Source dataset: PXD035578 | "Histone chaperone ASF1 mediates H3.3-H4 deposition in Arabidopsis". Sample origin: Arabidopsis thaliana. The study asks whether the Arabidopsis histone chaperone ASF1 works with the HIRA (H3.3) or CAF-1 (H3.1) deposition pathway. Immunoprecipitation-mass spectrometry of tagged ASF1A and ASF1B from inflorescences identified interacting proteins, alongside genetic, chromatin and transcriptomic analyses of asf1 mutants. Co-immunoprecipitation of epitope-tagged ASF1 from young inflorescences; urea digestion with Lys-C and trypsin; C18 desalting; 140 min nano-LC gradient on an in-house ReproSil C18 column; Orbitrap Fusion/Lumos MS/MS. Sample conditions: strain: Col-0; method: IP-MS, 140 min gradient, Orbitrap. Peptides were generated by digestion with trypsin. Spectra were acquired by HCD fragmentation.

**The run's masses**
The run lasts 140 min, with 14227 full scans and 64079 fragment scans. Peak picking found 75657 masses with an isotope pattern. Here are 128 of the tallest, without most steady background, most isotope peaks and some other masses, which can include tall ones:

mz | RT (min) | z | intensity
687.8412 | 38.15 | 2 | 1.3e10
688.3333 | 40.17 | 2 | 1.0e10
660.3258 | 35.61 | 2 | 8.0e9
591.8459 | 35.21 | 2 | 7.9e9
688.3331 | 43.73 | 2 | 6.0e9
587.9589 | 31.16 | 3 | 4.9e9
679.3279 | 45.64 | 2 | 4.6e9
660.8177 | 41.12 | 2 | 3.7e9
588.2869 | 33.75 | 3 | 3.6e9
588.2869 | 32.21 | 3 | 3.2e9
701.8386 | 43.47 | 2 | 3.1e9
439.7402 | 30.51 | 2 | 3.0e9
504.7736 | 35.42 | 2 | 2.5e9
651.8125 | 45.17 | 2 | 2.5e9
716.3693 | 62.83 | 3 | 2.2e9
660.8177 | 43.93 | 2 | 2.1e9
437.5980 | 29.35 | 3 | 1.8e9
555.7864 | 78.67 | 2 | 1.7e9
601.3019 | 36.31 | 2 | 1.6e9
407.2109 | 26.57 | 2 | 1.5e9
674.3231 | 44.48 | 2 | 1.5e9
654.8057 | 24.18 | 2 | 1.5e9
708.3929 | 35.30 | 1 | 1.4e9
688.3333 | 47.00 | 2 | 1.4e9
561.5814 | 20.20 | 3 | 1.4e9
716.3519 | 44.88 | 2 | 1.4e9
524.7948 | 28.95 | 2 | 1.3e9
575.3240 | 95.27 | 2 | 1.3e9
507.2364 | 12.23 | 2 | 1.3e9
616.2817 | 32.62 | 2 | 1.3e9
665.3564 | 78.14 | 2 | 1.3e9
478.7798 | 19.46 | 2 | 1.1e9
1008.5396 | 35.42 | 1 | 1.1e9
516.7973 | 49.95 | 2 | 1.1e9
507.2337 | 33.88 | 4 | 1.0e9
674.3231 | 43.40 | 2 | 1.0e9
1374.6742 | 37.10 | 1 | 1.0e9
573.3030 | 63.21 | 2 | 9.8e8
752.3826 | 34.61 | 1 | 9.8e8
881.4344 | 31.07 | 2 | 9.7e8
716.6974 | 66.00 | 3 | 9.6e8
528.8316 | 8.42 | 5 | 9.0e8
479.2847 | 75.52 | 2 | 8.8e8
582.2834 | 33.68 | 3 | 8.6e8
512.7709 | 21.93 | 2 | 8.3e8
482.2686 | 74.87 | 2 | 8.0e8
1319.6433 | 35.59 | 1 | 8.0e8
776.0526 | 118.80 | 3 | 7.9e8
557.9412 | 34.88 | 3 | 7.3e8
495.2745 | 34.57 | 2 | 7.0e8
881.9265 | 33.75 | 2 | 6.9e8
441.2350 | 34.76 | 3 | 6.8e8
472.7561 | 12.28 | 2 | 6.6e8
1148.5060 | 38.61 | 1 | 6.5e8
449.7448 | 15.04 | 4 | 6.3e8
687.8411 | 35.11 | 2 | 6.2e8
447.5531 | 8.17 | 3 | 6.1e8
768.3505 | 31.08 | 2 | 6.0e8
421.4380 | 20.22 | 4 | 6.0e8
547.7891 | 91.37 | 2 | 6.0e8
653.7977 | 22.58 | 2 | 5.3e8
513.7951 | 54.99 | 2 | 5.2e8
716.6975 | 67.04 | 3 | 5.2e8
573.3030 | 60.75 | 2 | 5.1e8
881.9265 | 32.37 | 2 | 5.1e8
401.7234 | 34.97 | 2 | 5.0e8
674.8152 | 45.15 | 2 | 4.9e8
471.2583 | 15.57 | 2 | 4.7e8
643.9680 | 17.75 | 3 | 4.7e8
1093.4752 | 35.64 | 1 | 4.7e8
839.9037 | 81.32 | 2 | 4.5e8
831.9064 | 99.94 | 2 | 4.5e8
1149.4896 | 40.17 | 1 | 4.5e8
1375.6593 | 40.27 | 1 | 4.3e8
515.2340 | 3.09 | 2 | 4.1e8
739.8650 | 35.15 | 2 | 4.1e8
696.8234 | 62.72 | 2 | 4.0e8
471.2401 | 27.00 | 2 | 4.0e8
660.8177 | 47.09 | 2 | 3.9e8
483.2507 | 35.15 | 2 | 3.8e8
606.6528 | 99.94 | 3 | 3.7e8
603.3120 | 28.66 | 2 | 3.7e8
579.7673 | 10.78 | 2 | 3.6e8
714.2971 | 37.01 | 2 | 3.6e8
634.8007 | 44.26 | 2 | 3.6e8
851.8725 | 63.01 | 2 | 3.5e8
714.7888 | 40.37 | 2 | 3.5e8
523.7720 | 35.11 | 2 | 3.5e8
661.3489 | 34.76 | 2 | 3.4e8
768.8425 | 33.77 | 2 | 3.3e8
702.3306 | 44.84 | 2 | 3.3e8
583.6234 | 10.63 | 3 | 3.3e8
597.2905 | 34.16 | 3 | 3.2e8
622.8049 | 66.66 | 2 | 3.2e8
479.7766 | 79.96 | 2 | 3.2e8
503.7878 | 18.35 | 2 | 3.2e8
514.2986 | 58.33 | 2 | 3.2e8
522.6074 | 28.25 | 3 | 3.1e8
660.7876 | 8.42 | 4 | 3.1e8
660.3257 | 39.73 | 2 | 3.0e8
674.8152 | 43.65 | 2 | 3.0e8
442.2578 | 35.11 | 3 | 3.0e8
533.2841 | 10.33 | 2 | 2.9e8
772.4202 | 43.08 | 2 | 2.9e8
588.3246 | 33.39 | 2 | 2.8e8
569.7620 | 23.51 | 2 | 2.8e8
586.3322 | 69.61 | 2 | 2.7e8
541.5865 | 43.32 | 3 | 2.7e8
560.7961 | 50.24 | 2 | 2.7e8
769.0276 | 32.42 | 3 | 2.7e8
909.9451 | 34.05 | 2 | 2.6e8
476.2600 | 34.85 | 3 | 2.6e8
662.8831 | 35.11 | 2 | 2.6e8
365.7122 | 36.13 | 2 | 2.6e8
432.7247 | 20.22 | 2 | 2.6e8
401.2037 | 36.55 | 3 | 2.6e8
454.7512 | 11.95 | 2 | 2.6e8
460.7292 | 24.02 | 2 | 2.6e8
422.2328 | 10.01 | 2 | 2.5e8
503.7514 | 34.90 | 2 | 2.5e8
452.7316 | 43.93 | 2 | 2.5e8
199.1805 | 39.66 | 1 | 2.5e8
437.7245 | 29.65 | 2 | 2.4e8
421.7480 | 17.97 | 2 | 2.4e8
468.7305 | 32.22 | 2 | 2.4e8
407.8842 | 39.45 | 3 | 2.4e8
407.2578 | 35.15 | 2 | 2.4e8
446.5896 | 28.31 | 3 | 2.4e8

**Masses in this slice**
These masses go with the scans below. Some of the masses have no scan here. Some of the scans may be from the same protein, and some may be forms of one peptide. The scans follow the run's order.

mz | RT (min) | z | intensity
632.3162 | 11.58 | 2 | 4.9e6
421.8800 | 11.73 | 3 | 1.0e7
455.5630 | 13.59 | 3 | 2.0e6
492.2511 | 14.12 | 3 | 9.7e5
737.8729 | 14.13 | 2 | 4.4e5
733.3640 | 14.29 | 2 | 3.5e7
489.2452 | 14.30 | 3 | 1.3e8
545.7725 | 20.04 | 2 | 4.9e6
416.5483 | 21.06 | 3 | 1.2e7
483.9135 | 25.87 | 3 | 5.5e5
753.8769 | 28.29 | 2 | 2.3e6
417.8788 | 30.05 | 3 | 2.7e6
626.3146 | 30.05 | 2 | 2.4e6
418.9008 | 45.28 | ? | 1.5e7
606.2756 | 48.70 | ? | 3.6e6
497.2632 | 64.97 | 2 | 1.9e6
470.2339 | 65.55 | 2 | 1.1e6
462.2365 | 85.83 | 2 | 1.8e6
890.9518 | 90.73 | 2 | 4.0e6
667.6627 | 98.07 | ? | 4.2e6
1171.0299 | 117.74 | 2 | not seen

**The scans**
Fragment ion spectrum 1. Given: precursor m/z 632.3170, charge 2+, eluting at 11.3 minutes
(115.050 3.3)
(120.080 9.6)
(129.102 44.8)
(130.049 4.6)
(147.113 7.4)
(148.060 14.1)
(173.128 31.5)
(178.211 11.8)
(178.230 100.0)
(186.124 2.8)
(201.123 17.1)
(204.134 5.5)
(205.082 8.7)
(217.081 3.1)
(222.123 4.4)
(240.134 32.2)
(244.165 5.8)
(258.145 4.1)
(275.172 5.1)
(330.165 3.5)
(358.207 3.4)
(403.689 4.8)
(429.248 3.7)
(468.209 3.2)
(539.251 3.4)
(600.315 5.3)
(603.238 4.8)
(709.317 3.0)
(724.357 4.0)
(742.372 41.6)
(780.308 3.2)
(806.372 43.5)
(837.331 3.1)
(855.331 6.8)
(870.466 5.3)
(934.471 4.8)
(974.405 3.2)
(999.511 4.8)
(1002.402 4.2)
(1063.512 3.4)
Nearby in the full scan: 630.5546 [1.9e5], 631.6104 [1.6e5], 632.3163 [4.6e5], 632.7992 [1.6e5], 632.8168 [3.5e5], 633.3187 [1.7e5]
Fragment ions: 147.11 y1 +K, 204.13 y2 +G, 275.17 y3 +A, 709.32 y7, 806.37 y8 +P, 403.69 y8++, 934.47 y9 +K, 1063.51 y10 +E, 201.12 b2 +SL, 330.17 b3 +E, 129.10 y1-H2O, 186.12 y2-H2O, 258.15 y3-NH3, 358.21 y4-CH4SO, 429.25 y5-CH4SO, 742.37 y8-CH4SO, 870.47 y9-CH4SO, 999.51 y10-CH4SO, 173.13 a2, 600.32 parent-CH4SO++
Top hit: SLEKPSEAM(+15.99)AGK [0.99]

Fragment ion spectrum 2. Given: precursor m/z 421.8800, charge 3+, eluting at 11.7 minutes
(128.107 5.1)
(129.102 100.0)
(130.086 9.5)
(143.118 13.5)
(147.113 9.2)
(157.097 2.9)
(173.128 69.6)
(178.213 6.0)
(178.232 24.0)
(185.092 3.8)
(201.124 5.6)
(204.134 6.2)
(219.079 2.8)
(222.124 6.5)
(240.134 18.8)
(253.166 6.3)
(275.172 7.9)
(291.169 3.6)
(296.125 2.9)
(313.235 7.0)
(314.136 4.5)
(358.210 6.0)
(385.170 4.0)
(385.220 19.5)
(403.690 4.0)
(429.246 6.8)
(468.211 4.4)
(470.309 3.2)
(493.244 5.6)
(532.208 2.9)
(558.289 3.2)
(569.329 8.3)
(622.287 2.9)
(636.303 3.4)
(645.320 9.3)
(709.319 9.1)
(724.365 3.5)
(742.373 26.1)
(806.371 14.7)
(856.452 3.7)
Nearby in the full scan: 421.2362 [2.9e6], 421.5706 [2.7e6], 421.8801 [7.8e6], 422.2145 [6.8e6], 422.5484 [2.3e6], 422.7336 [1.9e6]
Same neutral mass as scan 1, in a different charge state and at about the same time. Shared peaks include that scan's b2, y1, y2, y3, y7, y8 and y8++.
Fragment ions: 147.11 y1 +K, 204.13 y2 +G, 275.17 y3 +A, 493.24 y5 +AM(+15.99), 622.29 y6 +E, 709.32 y7 +S, 806.37 y8 +P, 403.69 y8++, 201.12 b2 +SL, 129.10 y1-H2O, 130.09 y1-NH3, 358.21 y4-CH4SO, 429.25 y5-CH4SO, 558.29 y6-CH4SO, 645.32 y7-CH4SO, 742.37 y8-CH4SO, 173.13 a2, 296.13 int. PSE-H2O, 314.14 int. PSE, 385.17 int. PSEA, 532.21 int. PSEAM(+15.99)
Top hit: SLEKPSEAM(+15.99)AGK [0.99]

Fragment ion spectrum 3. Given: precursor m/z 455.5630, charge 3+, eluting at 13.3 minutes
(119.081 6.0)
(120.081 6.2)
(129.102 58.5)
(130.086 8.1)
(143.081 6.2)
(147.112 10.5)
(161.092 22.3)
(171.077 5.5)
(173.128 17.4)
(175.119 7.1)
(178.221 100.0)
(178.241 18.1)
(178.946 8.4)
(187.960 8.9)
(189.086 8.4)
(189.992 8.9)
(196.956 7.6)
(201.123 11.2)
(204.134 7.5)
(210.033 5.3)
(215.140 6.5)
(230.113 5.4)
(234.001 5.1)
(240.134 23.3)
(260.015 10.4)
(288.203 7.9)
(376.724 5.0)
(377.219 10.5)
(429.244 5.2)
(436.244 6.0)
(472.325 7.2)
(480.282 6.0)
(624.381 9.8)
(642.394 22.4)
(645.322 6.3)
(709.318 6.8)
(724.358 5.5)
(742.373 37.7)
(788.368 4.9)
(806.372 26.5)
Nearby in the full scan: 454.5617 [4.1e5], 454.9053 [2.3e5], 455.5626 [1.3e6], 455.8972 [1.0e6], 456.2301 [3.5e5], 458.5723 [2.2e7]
Against scan 1, this peptide measures about 101.05 Da heavier. Shared peaks include scan 1's y1, y2, y7 and y8.
Fragment ions: 147.11 y1 +K, 204.13 y2 +G, 709.32 y7, 806.37 y8 +P, 189.09 b2 +TS, 129.10 y1-H2O, 130.09 y1-NH3, 429.24 y5-CH4SO, 645.32 y7-CH4SO, 742.37 y8-CH4SO, 171.08 b2-H2O, 161.09 a2
Top hit: TSLEKPSEAM(+15.99)AGK [0.90]

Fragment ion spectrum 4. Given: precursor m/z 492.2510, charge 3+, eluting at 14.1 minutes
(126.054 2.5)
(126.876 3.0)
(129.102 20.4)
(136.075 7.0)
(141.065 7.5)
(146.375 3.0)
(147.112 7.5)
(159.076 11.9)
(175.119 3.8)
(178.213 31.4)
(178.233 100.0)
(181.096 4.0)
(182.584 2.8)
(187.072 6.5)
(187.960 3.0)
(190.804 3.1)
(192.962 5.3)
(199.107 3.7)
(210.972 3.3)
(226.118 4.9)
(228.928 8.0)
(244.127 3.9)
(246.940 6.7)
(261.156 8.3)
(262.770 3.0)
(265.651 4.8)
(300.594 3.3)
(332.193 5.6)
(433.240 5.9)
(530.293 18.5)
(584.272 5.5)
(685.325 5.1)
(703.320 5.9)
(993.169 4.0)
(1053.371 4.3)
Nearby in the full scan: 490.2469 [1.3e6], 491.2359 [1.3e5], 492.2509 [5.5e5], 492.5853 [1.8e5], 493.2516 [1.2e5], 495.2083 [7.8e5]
Fragment ions: 147.11 y1 +K, 261.16 y2 +N, 332.19 y3 +A, 433.24 y4 +T, 530.29 y5 +P, 265.65 y5++, 187.07 b2 +GE, 703.32 b7, 129.10 y1-H2O, 244.13 y2-NH3, 584.27 b6-H2O, 159.08 a2
Top hit: GEDTKATIEPTANK [0.99]

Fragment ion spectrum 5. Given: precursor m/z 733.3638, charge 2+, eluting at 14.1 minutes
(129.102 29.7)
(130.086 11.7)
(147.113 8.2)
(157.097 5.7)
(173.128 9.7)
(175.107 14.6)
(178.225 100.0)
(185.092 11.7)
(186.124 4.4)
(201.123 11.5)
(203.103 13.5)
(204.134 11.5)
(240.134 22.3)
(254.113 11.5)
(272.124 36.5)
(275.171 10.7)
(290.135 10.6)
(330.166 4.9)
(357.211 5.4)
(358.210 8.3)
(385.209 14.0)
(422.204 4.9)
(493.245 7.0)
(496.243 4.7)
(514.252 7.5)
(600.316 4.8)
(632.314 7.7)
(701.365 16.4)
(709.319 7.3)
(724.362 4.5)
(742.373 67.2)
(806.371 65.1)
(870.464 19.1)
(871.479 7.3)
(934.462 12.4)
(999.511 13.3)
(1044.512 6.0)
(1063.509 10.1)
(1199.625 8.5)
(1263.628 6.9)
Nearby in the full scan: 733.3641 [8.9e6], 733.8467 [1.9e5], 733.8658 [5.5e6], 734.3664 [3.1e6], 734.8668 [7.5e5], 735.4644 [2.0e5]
Relative to scan 3, this peptide measures about 101.05 Da heavier. Shared peaks include scan 3's y1, y2, y7 and y8. Moved by the same mass: that scan's b2 to 290.14 (b3 here).
Fragment ions: 147.11 y1 +K, 204.13 y2 +G, 275.17 y3 +A, 422.20 y4 +M(+15.99), 493.25 y5 +A, 709.32 y7 +SE, 806.37 y8 +P, 934.46 y9 +K, 1063.51 y10 +E, 1263.63 y12 +SL, 632.31 y12++, 203.10 b2 +TT, 290.14 b3 +S, 1044.51 b10, 129.10 y1-H2O, 130.09 y1-NH3, 186.12 y2-H2O, 358.21 y4-CH4SO, 742.37 y8-CH4SO, 870.46 y9-CH4SO, 999.51 y10-CH4SO, 1199.63 y12-CH4SO, 600.32 y12-CH4SO++, 185.09 b2-H2O, 272.12 b3-H2O, 385.21 b4-H2O, 514.25 b5-H2O, 175.11 a2, 701.37 parent-CH4SO++, 724.36 parent-H2O++, 173.13 int. SL-CO, 201.12 int. SL, 330.17 int. SLE
Top hit: TTSLEKPSEAM(+15.99)AGK [0.99]

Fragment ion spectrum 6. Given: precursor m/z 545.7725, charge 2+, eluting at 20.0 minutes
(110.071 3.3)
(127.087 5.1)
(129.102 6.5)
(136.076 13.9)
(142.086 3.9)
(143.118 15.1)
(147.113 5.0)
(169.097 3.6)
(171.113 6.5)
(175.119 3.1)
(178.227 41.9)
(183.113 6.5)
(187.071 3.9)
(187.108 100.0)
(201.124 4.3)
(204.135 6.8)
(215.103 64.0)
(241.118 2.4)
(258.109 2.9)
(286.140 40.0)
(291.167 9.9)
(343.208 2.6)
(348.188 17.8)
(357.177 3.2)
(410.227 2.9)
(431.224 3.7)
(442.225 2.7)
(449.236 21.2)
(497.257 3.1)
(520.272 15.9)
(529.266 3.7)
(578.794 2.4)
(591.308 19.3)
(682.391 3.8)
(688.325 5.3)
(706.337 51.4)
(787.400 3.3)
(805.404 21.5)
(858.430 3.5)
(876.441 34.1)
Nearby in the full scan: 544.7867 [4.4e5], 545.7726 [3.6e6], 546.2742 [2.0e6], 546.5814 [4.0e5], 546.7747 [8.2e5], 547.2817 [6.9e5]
Fragment ions: 147.11 y1 +K, 204.14 y2 +G, 291.17 y3 +S, 348.19 y4 +G, 449.24 y5 +T, 520.27 y6 +A, 591.31 y7 +A, 706.34 y8 +D, 805.40 y9 +V, 876.44 y10 +A, 215.10 b2 +DV, 286.14 b3 +A, 129.10 y1-H2O, 431.22 y5-H2O, 688.33 y8-H2O, 787.40 y9-H2O, 858.43 y10-H2O, 187.11 a2, 143.12 int. VA-CO, 171.11 int. VA, 187.07 int. DA, 258.11 int. DAA, 357.18 int. AVDA
Top hit: DVAVDAATGSGK [0.99]

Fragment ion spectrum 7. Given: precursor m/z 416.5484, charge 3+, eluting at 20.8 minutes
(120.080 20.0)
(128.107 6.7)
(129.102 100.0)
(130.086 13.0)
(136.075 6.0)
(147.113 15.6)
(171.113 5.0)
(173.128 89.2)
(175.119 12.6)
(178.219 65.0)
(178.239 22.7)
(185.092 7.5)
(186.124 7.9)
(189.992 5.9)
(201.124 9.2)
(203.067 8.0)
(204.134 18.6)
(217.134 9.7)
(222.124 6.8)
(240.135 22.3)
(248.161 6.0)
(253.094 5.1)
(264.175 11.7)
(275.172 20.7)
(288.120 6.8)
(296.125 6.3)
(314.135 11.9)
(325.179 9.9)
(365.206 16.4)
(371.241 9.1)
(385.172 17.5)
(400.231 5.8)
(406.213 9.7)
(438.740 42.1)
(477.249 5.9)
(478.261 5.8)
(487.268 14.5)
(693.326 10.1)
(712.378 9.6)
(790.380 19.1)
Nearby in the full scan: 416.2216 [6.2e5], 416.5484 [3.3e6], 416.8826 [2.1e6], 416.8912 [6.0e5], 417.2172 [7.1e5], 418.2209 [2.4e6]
Relative to scan 2, the neutral mass is about 15.99 Da lighter. Recurring here: scan 2's b2, y1, y2 and y3. Shifted by that mass: that scan's y5 to 477.25, y7 to 693.33, y8 to 790.38.
Fragment ions: 147.11 y1 +K, 204.13 y2 +G, 275.17 y3 +A, 406.21 y4 +M, 477.25 y5 +A, 693.33 y7 +SE, 790.38 y8 +P, 201.12 b2 +SL, 129.10 y1-H2O, 130.09 y1-NH3, 186.12 y2-H2O, 173.13 a2, 288.12 int. SEA, 296.13 int. PSE-H2O, 314.14 int. PSE, 385.17 int. PSEA
Top hit: SLEKPSEAMAGK [0.99]

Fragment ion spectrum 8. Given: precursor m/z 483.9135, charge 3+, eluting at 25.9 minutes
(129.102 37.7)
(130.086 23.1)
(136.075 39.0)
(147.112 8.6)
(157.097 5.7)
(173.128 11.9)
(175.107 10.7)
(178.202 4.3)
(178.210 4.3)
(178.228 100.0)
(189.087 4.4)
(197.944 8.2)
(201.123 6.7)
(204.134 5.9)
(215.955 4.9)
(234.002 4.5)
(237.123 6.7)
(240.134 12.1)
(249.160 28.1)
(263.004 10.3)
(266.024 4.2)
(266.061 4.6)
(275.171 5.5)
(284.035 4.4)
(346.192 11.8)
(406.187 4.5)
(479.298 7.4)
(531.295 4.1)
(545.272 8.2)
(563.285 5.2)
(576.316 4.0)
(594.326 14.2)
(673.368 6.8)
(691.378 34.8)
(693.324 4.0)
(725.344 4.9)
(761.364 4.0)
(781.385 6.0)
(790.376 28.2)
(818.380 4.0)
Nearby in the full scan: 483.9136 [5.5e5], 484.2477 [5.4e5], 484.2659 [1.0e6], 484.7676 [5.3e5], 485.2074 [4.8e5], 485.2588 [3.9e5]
Relative to scan 5, this peptide measures about 15.99 Da lighter. The peaks in common include scan 5's y1, y2 and y3. Moved by the same mass: that scan's y7 to 693.32, y8 to 790.38.
Fragment ions: 147.11 y1 +K, 204.13 y2 +G, 275.17 y3 +A, 693.32 y7, 790.38 y8 +P, 129.10 y1-H2O, 130.09 y1-NH3, 175.11 a2
Top hit: TTSLEKPSEAMAGK [0.90]

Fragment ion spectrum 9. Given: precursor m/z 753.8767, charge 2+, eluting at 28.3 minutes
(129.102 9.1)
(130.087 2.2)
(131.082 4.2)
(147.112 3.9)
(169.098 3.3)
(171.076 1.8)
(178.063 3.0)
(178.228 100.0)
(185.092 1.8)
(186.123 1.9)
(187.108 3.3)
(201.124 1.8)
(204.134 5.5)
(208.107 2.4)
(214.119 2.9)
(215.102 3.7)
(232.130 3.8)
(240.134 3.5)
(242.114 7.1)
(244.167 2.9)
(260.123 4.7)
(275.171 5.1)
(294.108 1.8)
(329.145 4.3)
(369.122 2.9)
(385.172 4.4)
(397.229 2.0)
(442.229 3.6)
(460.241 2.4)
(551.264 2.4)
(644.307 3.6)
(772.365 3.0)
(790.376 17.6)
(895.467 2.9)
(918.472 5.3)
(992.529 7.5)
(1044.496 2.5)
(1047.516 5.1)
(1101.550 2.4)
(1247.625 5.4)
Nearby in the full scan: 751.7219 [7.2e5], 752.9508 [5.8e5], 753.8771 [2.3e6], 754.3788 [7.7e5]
Against scan 8, the neutral mass is about 57.02 Da heavier. Recurring here: that scan's y1, y2, y3 and y8.
Fragment ions: 147.11 y1 +K, 204.13 y2 +G, 275.17 y3 +A, 790.38 y8, 918.47 y9 +K, 1047.52 y10 +E, 1247.63 y12 +SL, 260.12 b2 +(+57.02)-TT, 460.24 b4 +SL, 1101.55 b10, 129.10 y1-H2O, 130.09 y1-NH3, 186.12 y2-H2O, 187.11 y2-NH3, 772.37 y8-H2O, 242.11 b2-H2O, 329.15 b3-H2O, 442.23 b4-H2O, 131.08 a1, 232.13 a2, 385.17 int. PSEA
Top hit: (+57.02)-TTSLEKPSEAMAGK [0.75]; other [0.25]

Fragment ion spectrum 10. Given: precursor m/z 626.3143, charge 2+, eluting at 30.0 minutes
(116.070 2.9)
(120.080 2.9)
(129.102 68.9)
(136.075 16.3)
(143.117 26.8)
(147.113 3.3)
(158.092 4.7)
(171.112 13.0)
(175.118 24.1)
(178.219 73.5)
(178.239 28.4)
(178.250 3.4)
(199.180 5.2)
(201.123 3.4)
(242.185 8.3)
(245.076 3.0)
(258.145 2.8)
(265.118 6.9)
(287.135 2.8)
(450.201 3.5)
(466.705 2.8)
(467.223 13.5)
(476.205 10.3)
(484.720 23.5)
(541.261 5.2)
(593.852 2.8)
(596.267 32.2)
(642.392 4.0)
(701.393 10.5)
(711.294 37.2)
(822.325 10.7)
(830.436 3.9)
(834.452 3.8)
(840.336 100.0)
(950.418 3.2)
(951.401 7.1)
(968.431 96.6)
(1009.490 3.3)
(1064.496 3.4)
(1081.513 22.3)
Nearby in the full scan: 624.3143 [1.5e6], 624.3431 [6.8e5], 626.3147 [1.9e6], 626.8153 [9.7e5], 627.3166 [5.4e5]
Fragment ions: 175.12 y1 +R, 467.22 y3 +YE, 596.27 y4 +E, 711.29 y5 +D, 840.34 y6 +E, 968.43 y7 +K, 484.72 y7++, 1081.51 y8 +I, 541.26 y8++, 171.11 b2 +GL, 158.09 y1-NH3, 287.14 y2-NH3, 450.20 y3-NH3, 822.33 y6-H2O, 950.42 y7-H2O, 951.40 y7-NH3, 476.21 y7-NH3++, 1064.50 y8-NH3, 143.12 a2, 242.19 int. IK, 245.08 int. ED, 258.15 int. KE, 136.08 immonium Y
Top hit: GLIKEDEYER [0.99]

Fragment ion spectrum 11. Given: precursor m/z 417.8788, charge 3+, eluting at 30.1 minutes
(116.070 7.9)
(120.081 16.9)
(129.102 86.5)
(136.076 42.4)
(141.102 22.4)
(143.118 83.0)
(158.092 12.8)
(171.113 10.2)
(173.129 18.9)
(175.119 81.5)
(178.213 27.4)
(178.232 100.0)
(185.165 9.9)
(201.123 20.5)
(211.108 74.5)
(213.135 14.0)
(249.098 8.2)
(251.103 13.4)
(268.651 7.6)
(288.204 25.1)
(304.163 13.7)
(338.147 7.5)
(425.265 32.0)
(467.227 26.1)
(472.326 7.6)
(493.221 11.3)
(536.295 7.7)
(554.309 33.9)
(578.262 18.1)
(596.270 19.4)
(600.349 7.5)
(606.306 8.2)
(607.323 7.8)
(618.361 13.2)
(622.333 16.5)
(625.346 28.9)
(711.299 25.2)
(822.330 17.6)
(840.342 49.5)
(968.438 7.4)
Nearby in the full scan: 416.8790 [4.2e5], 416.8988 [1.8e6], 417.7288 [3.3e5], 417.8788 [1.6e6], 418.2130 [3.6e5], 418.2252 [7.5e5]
The same neutral mass as scan 10, at another charge and at about the same time. The peaks in common include that scan's b2, y1, y3, y4, y5, y6 and y7.
Fragment ions: 175.12 y1 +R, 304.16 y2 +E, 467.23 y3 +Y, 596.27 y4 +E, 711.30 y5 +D, 840.34 y6 +E, 968.44 y7 +K, 171.11 b2 +GL, 158.09 y1-NH3, 578.26 y4-H2O, 822.33 y6-H2O, 143.12 a2, 136.08 immonium Y
Top hit: GLIKEDEYER [0.99]

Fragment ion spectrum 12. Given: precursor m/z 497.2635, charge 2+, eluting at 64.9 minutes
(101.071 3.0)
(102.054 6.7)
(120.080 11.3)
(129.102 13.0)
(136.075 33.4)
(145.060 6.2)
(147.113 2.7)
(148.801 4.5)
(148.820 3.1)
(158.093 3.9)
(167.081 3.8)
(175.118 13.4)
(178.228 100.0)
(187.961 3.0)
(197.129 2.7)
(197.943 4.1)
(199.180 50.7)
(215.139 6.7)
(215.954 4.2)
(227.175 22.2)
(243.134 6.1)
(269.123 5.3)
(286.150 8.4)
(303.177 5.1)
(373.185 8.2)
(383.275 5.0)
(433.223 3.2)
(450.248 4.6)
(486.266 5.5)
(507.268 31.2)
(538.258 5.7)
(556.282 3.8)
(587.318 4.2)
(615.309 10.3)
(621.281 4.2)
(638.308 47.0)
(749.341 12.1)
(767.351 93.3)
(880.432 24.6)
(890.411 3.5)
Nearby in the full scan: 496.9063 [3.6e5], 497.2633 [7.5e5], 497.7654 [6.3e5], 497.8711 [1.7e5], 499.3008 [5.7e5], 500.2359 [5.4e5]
Fragment ions: 175.12 y1 +R, 303.18 y2 +Q, 450.25 y3 +F, 507.27 y4 +G, 638.31 y5 +M, 767.35 y6 +E, 880.43 y7 +L, 227.18 b2 +LL, 158.09 y1-NH3, 286.15 y2-NH3, 433.22 y3-NH3, 621.28 y5-NH3, 749.34 y6-H2O, 199.18 a2, 215.14 int. LE-CO, 243.13 int. LE, 101.07 immonium Q, 102.05 immonium E, 120.08 immonium F
Top hit: LLEMGFQR [0.99]

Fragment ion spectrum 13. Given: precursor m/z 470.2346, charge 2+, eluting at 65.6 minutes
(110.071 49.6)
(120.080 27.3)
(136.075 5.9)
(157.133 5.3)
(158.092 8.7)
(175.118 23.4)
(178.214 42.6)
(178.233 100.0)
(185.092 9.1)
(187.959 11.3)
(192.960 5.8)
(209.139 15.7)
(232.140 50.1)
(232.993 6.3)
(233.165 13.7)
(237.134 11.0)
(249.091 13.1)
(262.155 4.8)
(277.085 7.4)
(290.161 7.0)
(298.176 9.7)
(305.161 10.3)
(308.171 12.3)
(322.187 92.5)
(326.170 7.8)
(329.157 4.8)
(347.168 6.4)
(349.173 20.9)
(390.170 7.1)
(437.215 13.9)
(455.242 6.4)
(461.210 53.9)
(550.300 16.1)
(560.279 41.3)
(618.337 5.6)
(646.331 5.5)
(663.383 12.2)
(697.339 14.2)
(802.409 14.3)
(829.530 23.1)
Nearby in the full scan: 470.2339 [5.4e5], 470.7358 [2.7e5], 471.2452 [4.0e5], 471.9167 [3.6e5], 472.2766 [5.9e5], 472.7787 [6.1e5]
Fragment ions: 175.12 y1 +R, 322.19 y2 +F, 437.22 y3 +D, 550.30 y4 +L, 663.38 y5 +I, 277.09 b2 +M(+15.99)E, 390.17 b3 +I, 158.09 y1-NH3, 305.16 y2-NH3, 326.17 b3-CH4SO, 249.09 a2, 120.08 immonium F
Top hit: M(+15.99)EILDFR [0.99]

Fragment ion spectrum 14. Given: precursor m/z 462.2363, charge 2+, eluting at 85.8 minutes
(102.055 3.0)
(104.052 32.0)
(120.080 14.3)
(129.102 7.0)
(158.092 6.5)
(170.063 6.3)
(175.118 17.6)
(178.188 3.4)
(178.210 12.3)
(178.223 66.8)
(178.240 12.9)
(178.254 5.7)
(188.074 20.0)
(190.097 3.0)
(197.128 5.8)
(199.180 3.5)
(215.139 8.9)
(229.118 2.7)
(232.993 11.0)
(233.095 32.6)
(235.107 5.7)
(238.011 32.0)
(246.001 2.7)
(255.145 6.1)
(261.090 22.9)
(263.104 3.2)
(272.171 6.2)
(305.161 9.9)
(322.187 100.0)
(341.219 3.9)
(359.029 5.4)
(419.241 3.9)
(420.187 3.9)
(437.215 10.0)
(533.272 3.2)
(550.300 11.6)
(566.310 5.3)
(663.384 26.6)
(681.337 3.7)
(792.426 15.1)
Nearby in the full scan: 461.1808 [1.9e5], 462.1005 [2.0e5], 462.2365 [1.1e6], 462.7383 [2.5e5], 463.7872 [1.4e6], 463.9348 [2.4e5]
Against scan 13, the neutral mass is about 16.00 Da lighter. The peaks in common include that scan's y1, y2, y3, y4 and y5. Moved by the same mass: that scan's b2 to 261.09.
Fragment ions: 175.12 y1 +R, 322.19 y2 +F, 437.22 y3 +D, 550.30 y4 +L, 663.38 y5 +I, 792.43 y6 +E, 261.09 b2 +ME, 158.09 y1-NH3, 305.16 y2-NH3, 420.19 y3-NH3, 533.27 y4-NH3, 233.10 a2, 229.12 int. LD, 235.11 int. DF-CO, 263.10 int. DF, 102.06 immonium E, 104.05 immonium M, 120.08 immonium F
Top hit: MEILDFR [0.99]

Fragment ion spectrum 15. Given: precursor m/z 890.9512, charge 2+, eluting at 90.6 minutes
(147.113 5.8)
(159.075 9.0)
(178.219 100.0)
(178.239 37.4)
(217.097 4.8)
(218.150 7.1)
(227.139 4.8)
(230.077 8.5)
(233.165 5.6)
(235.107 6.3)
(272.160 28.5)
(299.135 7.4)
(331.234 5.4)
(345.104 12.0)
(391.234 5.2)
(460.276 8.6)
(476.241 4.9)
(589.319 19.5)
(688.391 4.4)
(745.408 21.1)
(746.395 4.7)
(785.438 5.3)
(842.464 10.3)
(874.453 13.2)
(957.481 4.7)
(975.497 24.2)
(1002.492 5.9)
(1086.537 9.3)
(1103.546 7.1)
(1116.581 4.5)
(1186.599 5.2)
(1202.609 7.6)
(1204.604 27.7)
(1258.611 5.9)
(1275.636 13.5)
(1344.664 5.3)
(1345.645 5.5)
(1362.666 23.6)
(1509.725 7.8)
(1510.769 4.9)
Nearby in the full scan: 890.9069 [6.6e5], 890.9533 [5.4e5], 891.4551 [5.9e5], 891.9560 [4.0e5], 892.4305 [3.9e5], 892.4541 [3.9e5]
Fragment ions: 147.11 y1 +K, 218.15 y2 +A, 331.23 y3 +L, 460.28 y4 +E, 589.32 y5 +E, 688.39 y6 +V, 745.41 y7 +G, 874.45 y8 +E, 975.50 y9 +T, 1103.55 y10 +Q, 1204.60 y11 +T, 1275.64 y12 +A, 1362.67 y13 +S, 1509.73 y14 +F, 159.08 b2 +TG, 272.16 b3 +L, 957.48 y9-H2O, 1086.54 y10-NH3, 1186.60 y11-H2O, 1258.61 y12-NH3, 1344.66 y13-H2O, 1345.65 y13-NH3, 217.10 int. FS-H2O, 235.11 int. FS
Top hit: TGLFSATQTEGVEELAK [0.99]

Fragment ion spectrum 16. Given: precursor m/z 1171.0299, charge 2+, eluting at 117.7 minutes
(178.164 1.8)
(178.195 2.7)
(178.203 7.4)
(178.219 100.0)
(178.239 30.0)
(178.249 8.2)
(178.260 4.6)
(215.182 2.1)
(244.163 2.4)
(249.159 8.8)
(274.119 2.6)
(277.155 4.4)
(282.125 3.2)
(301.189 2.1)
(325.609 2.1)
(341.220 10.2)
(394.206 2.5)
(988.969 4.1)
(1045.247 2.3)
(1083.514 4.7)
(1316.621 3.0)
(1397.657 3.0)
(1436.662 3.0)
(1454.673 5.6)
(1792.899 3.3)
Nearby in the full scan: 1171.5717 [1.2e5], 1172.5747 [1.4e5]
Fragment ions: -
Top hit: none found

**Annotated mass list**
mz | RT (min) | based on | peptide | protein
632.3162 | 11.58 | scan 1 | SLEKPSEAM(+15.99)AGK | DEK3
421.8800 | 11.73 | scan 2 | SLEKPSEAM(+15.99)AGK | DEK3
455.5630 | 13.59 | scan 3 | TSLEKPSEAM(+15.99)AGK | DEK3
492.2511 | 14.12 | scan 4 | GEDTKATIEPTANK | DEK3
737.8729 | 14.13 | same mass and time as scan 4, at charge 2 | GEDTKATIEPTANK | DEK3
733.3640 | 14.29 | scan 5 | TTSLEKPSEAM(+15.99)AGK | DEK3
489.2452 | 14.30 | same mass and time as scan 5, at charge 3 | TTSLEKPSEAM(+15.99)AGK | DEK3
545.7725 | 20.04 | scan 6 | DVAVDAATGSGK | RH18
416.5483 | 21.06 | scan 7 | SLEKPSEAMAGK | DEK3
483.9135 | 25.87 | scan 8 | TTSLEKPSEAMAGK | DEK3
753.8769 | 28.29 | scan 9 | (+57.02)-TTSLEKPSEAMAGK (uncertain) | DEK3, if the peptide is right
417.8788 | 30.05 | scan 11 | GLIKEDEYER | RH18
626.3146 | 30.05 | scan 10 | GLIKEDEYER | RH18
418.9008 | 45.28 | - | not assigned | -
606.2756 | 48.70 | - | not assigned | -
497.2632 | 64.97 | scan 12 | LLEMGFQR | RH18
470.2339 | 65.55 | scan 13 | M(+15.99)EILDFR | RH18
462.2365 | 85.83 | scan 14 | MEILDFR | RH18
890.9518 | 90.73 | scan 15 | TGLFSATQTEGVEELAK | RH18
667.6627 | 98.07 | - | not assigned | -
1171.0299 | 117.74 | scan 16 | not assigned | -

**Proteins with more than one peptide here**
- Scans 1, 2, 3, 4, 5, 7 and 8: 4 peptides of DEK domain-containing chromatin-associated protein 3 (DEK3, Q9SUA1). These scans cover residues 2-29 of its 763 residues. Scan 9 may belong here too.
- Scans 6, 10, 11, 12, 13, 14 and 15: 5 peptides of DEAD-box ATP-dependent RNA helicase 18 (RH18, Q9FLB0). These scans cover residues 55-66, 160-166, 179-186, 201-217 and 576-585 of its 593 residues.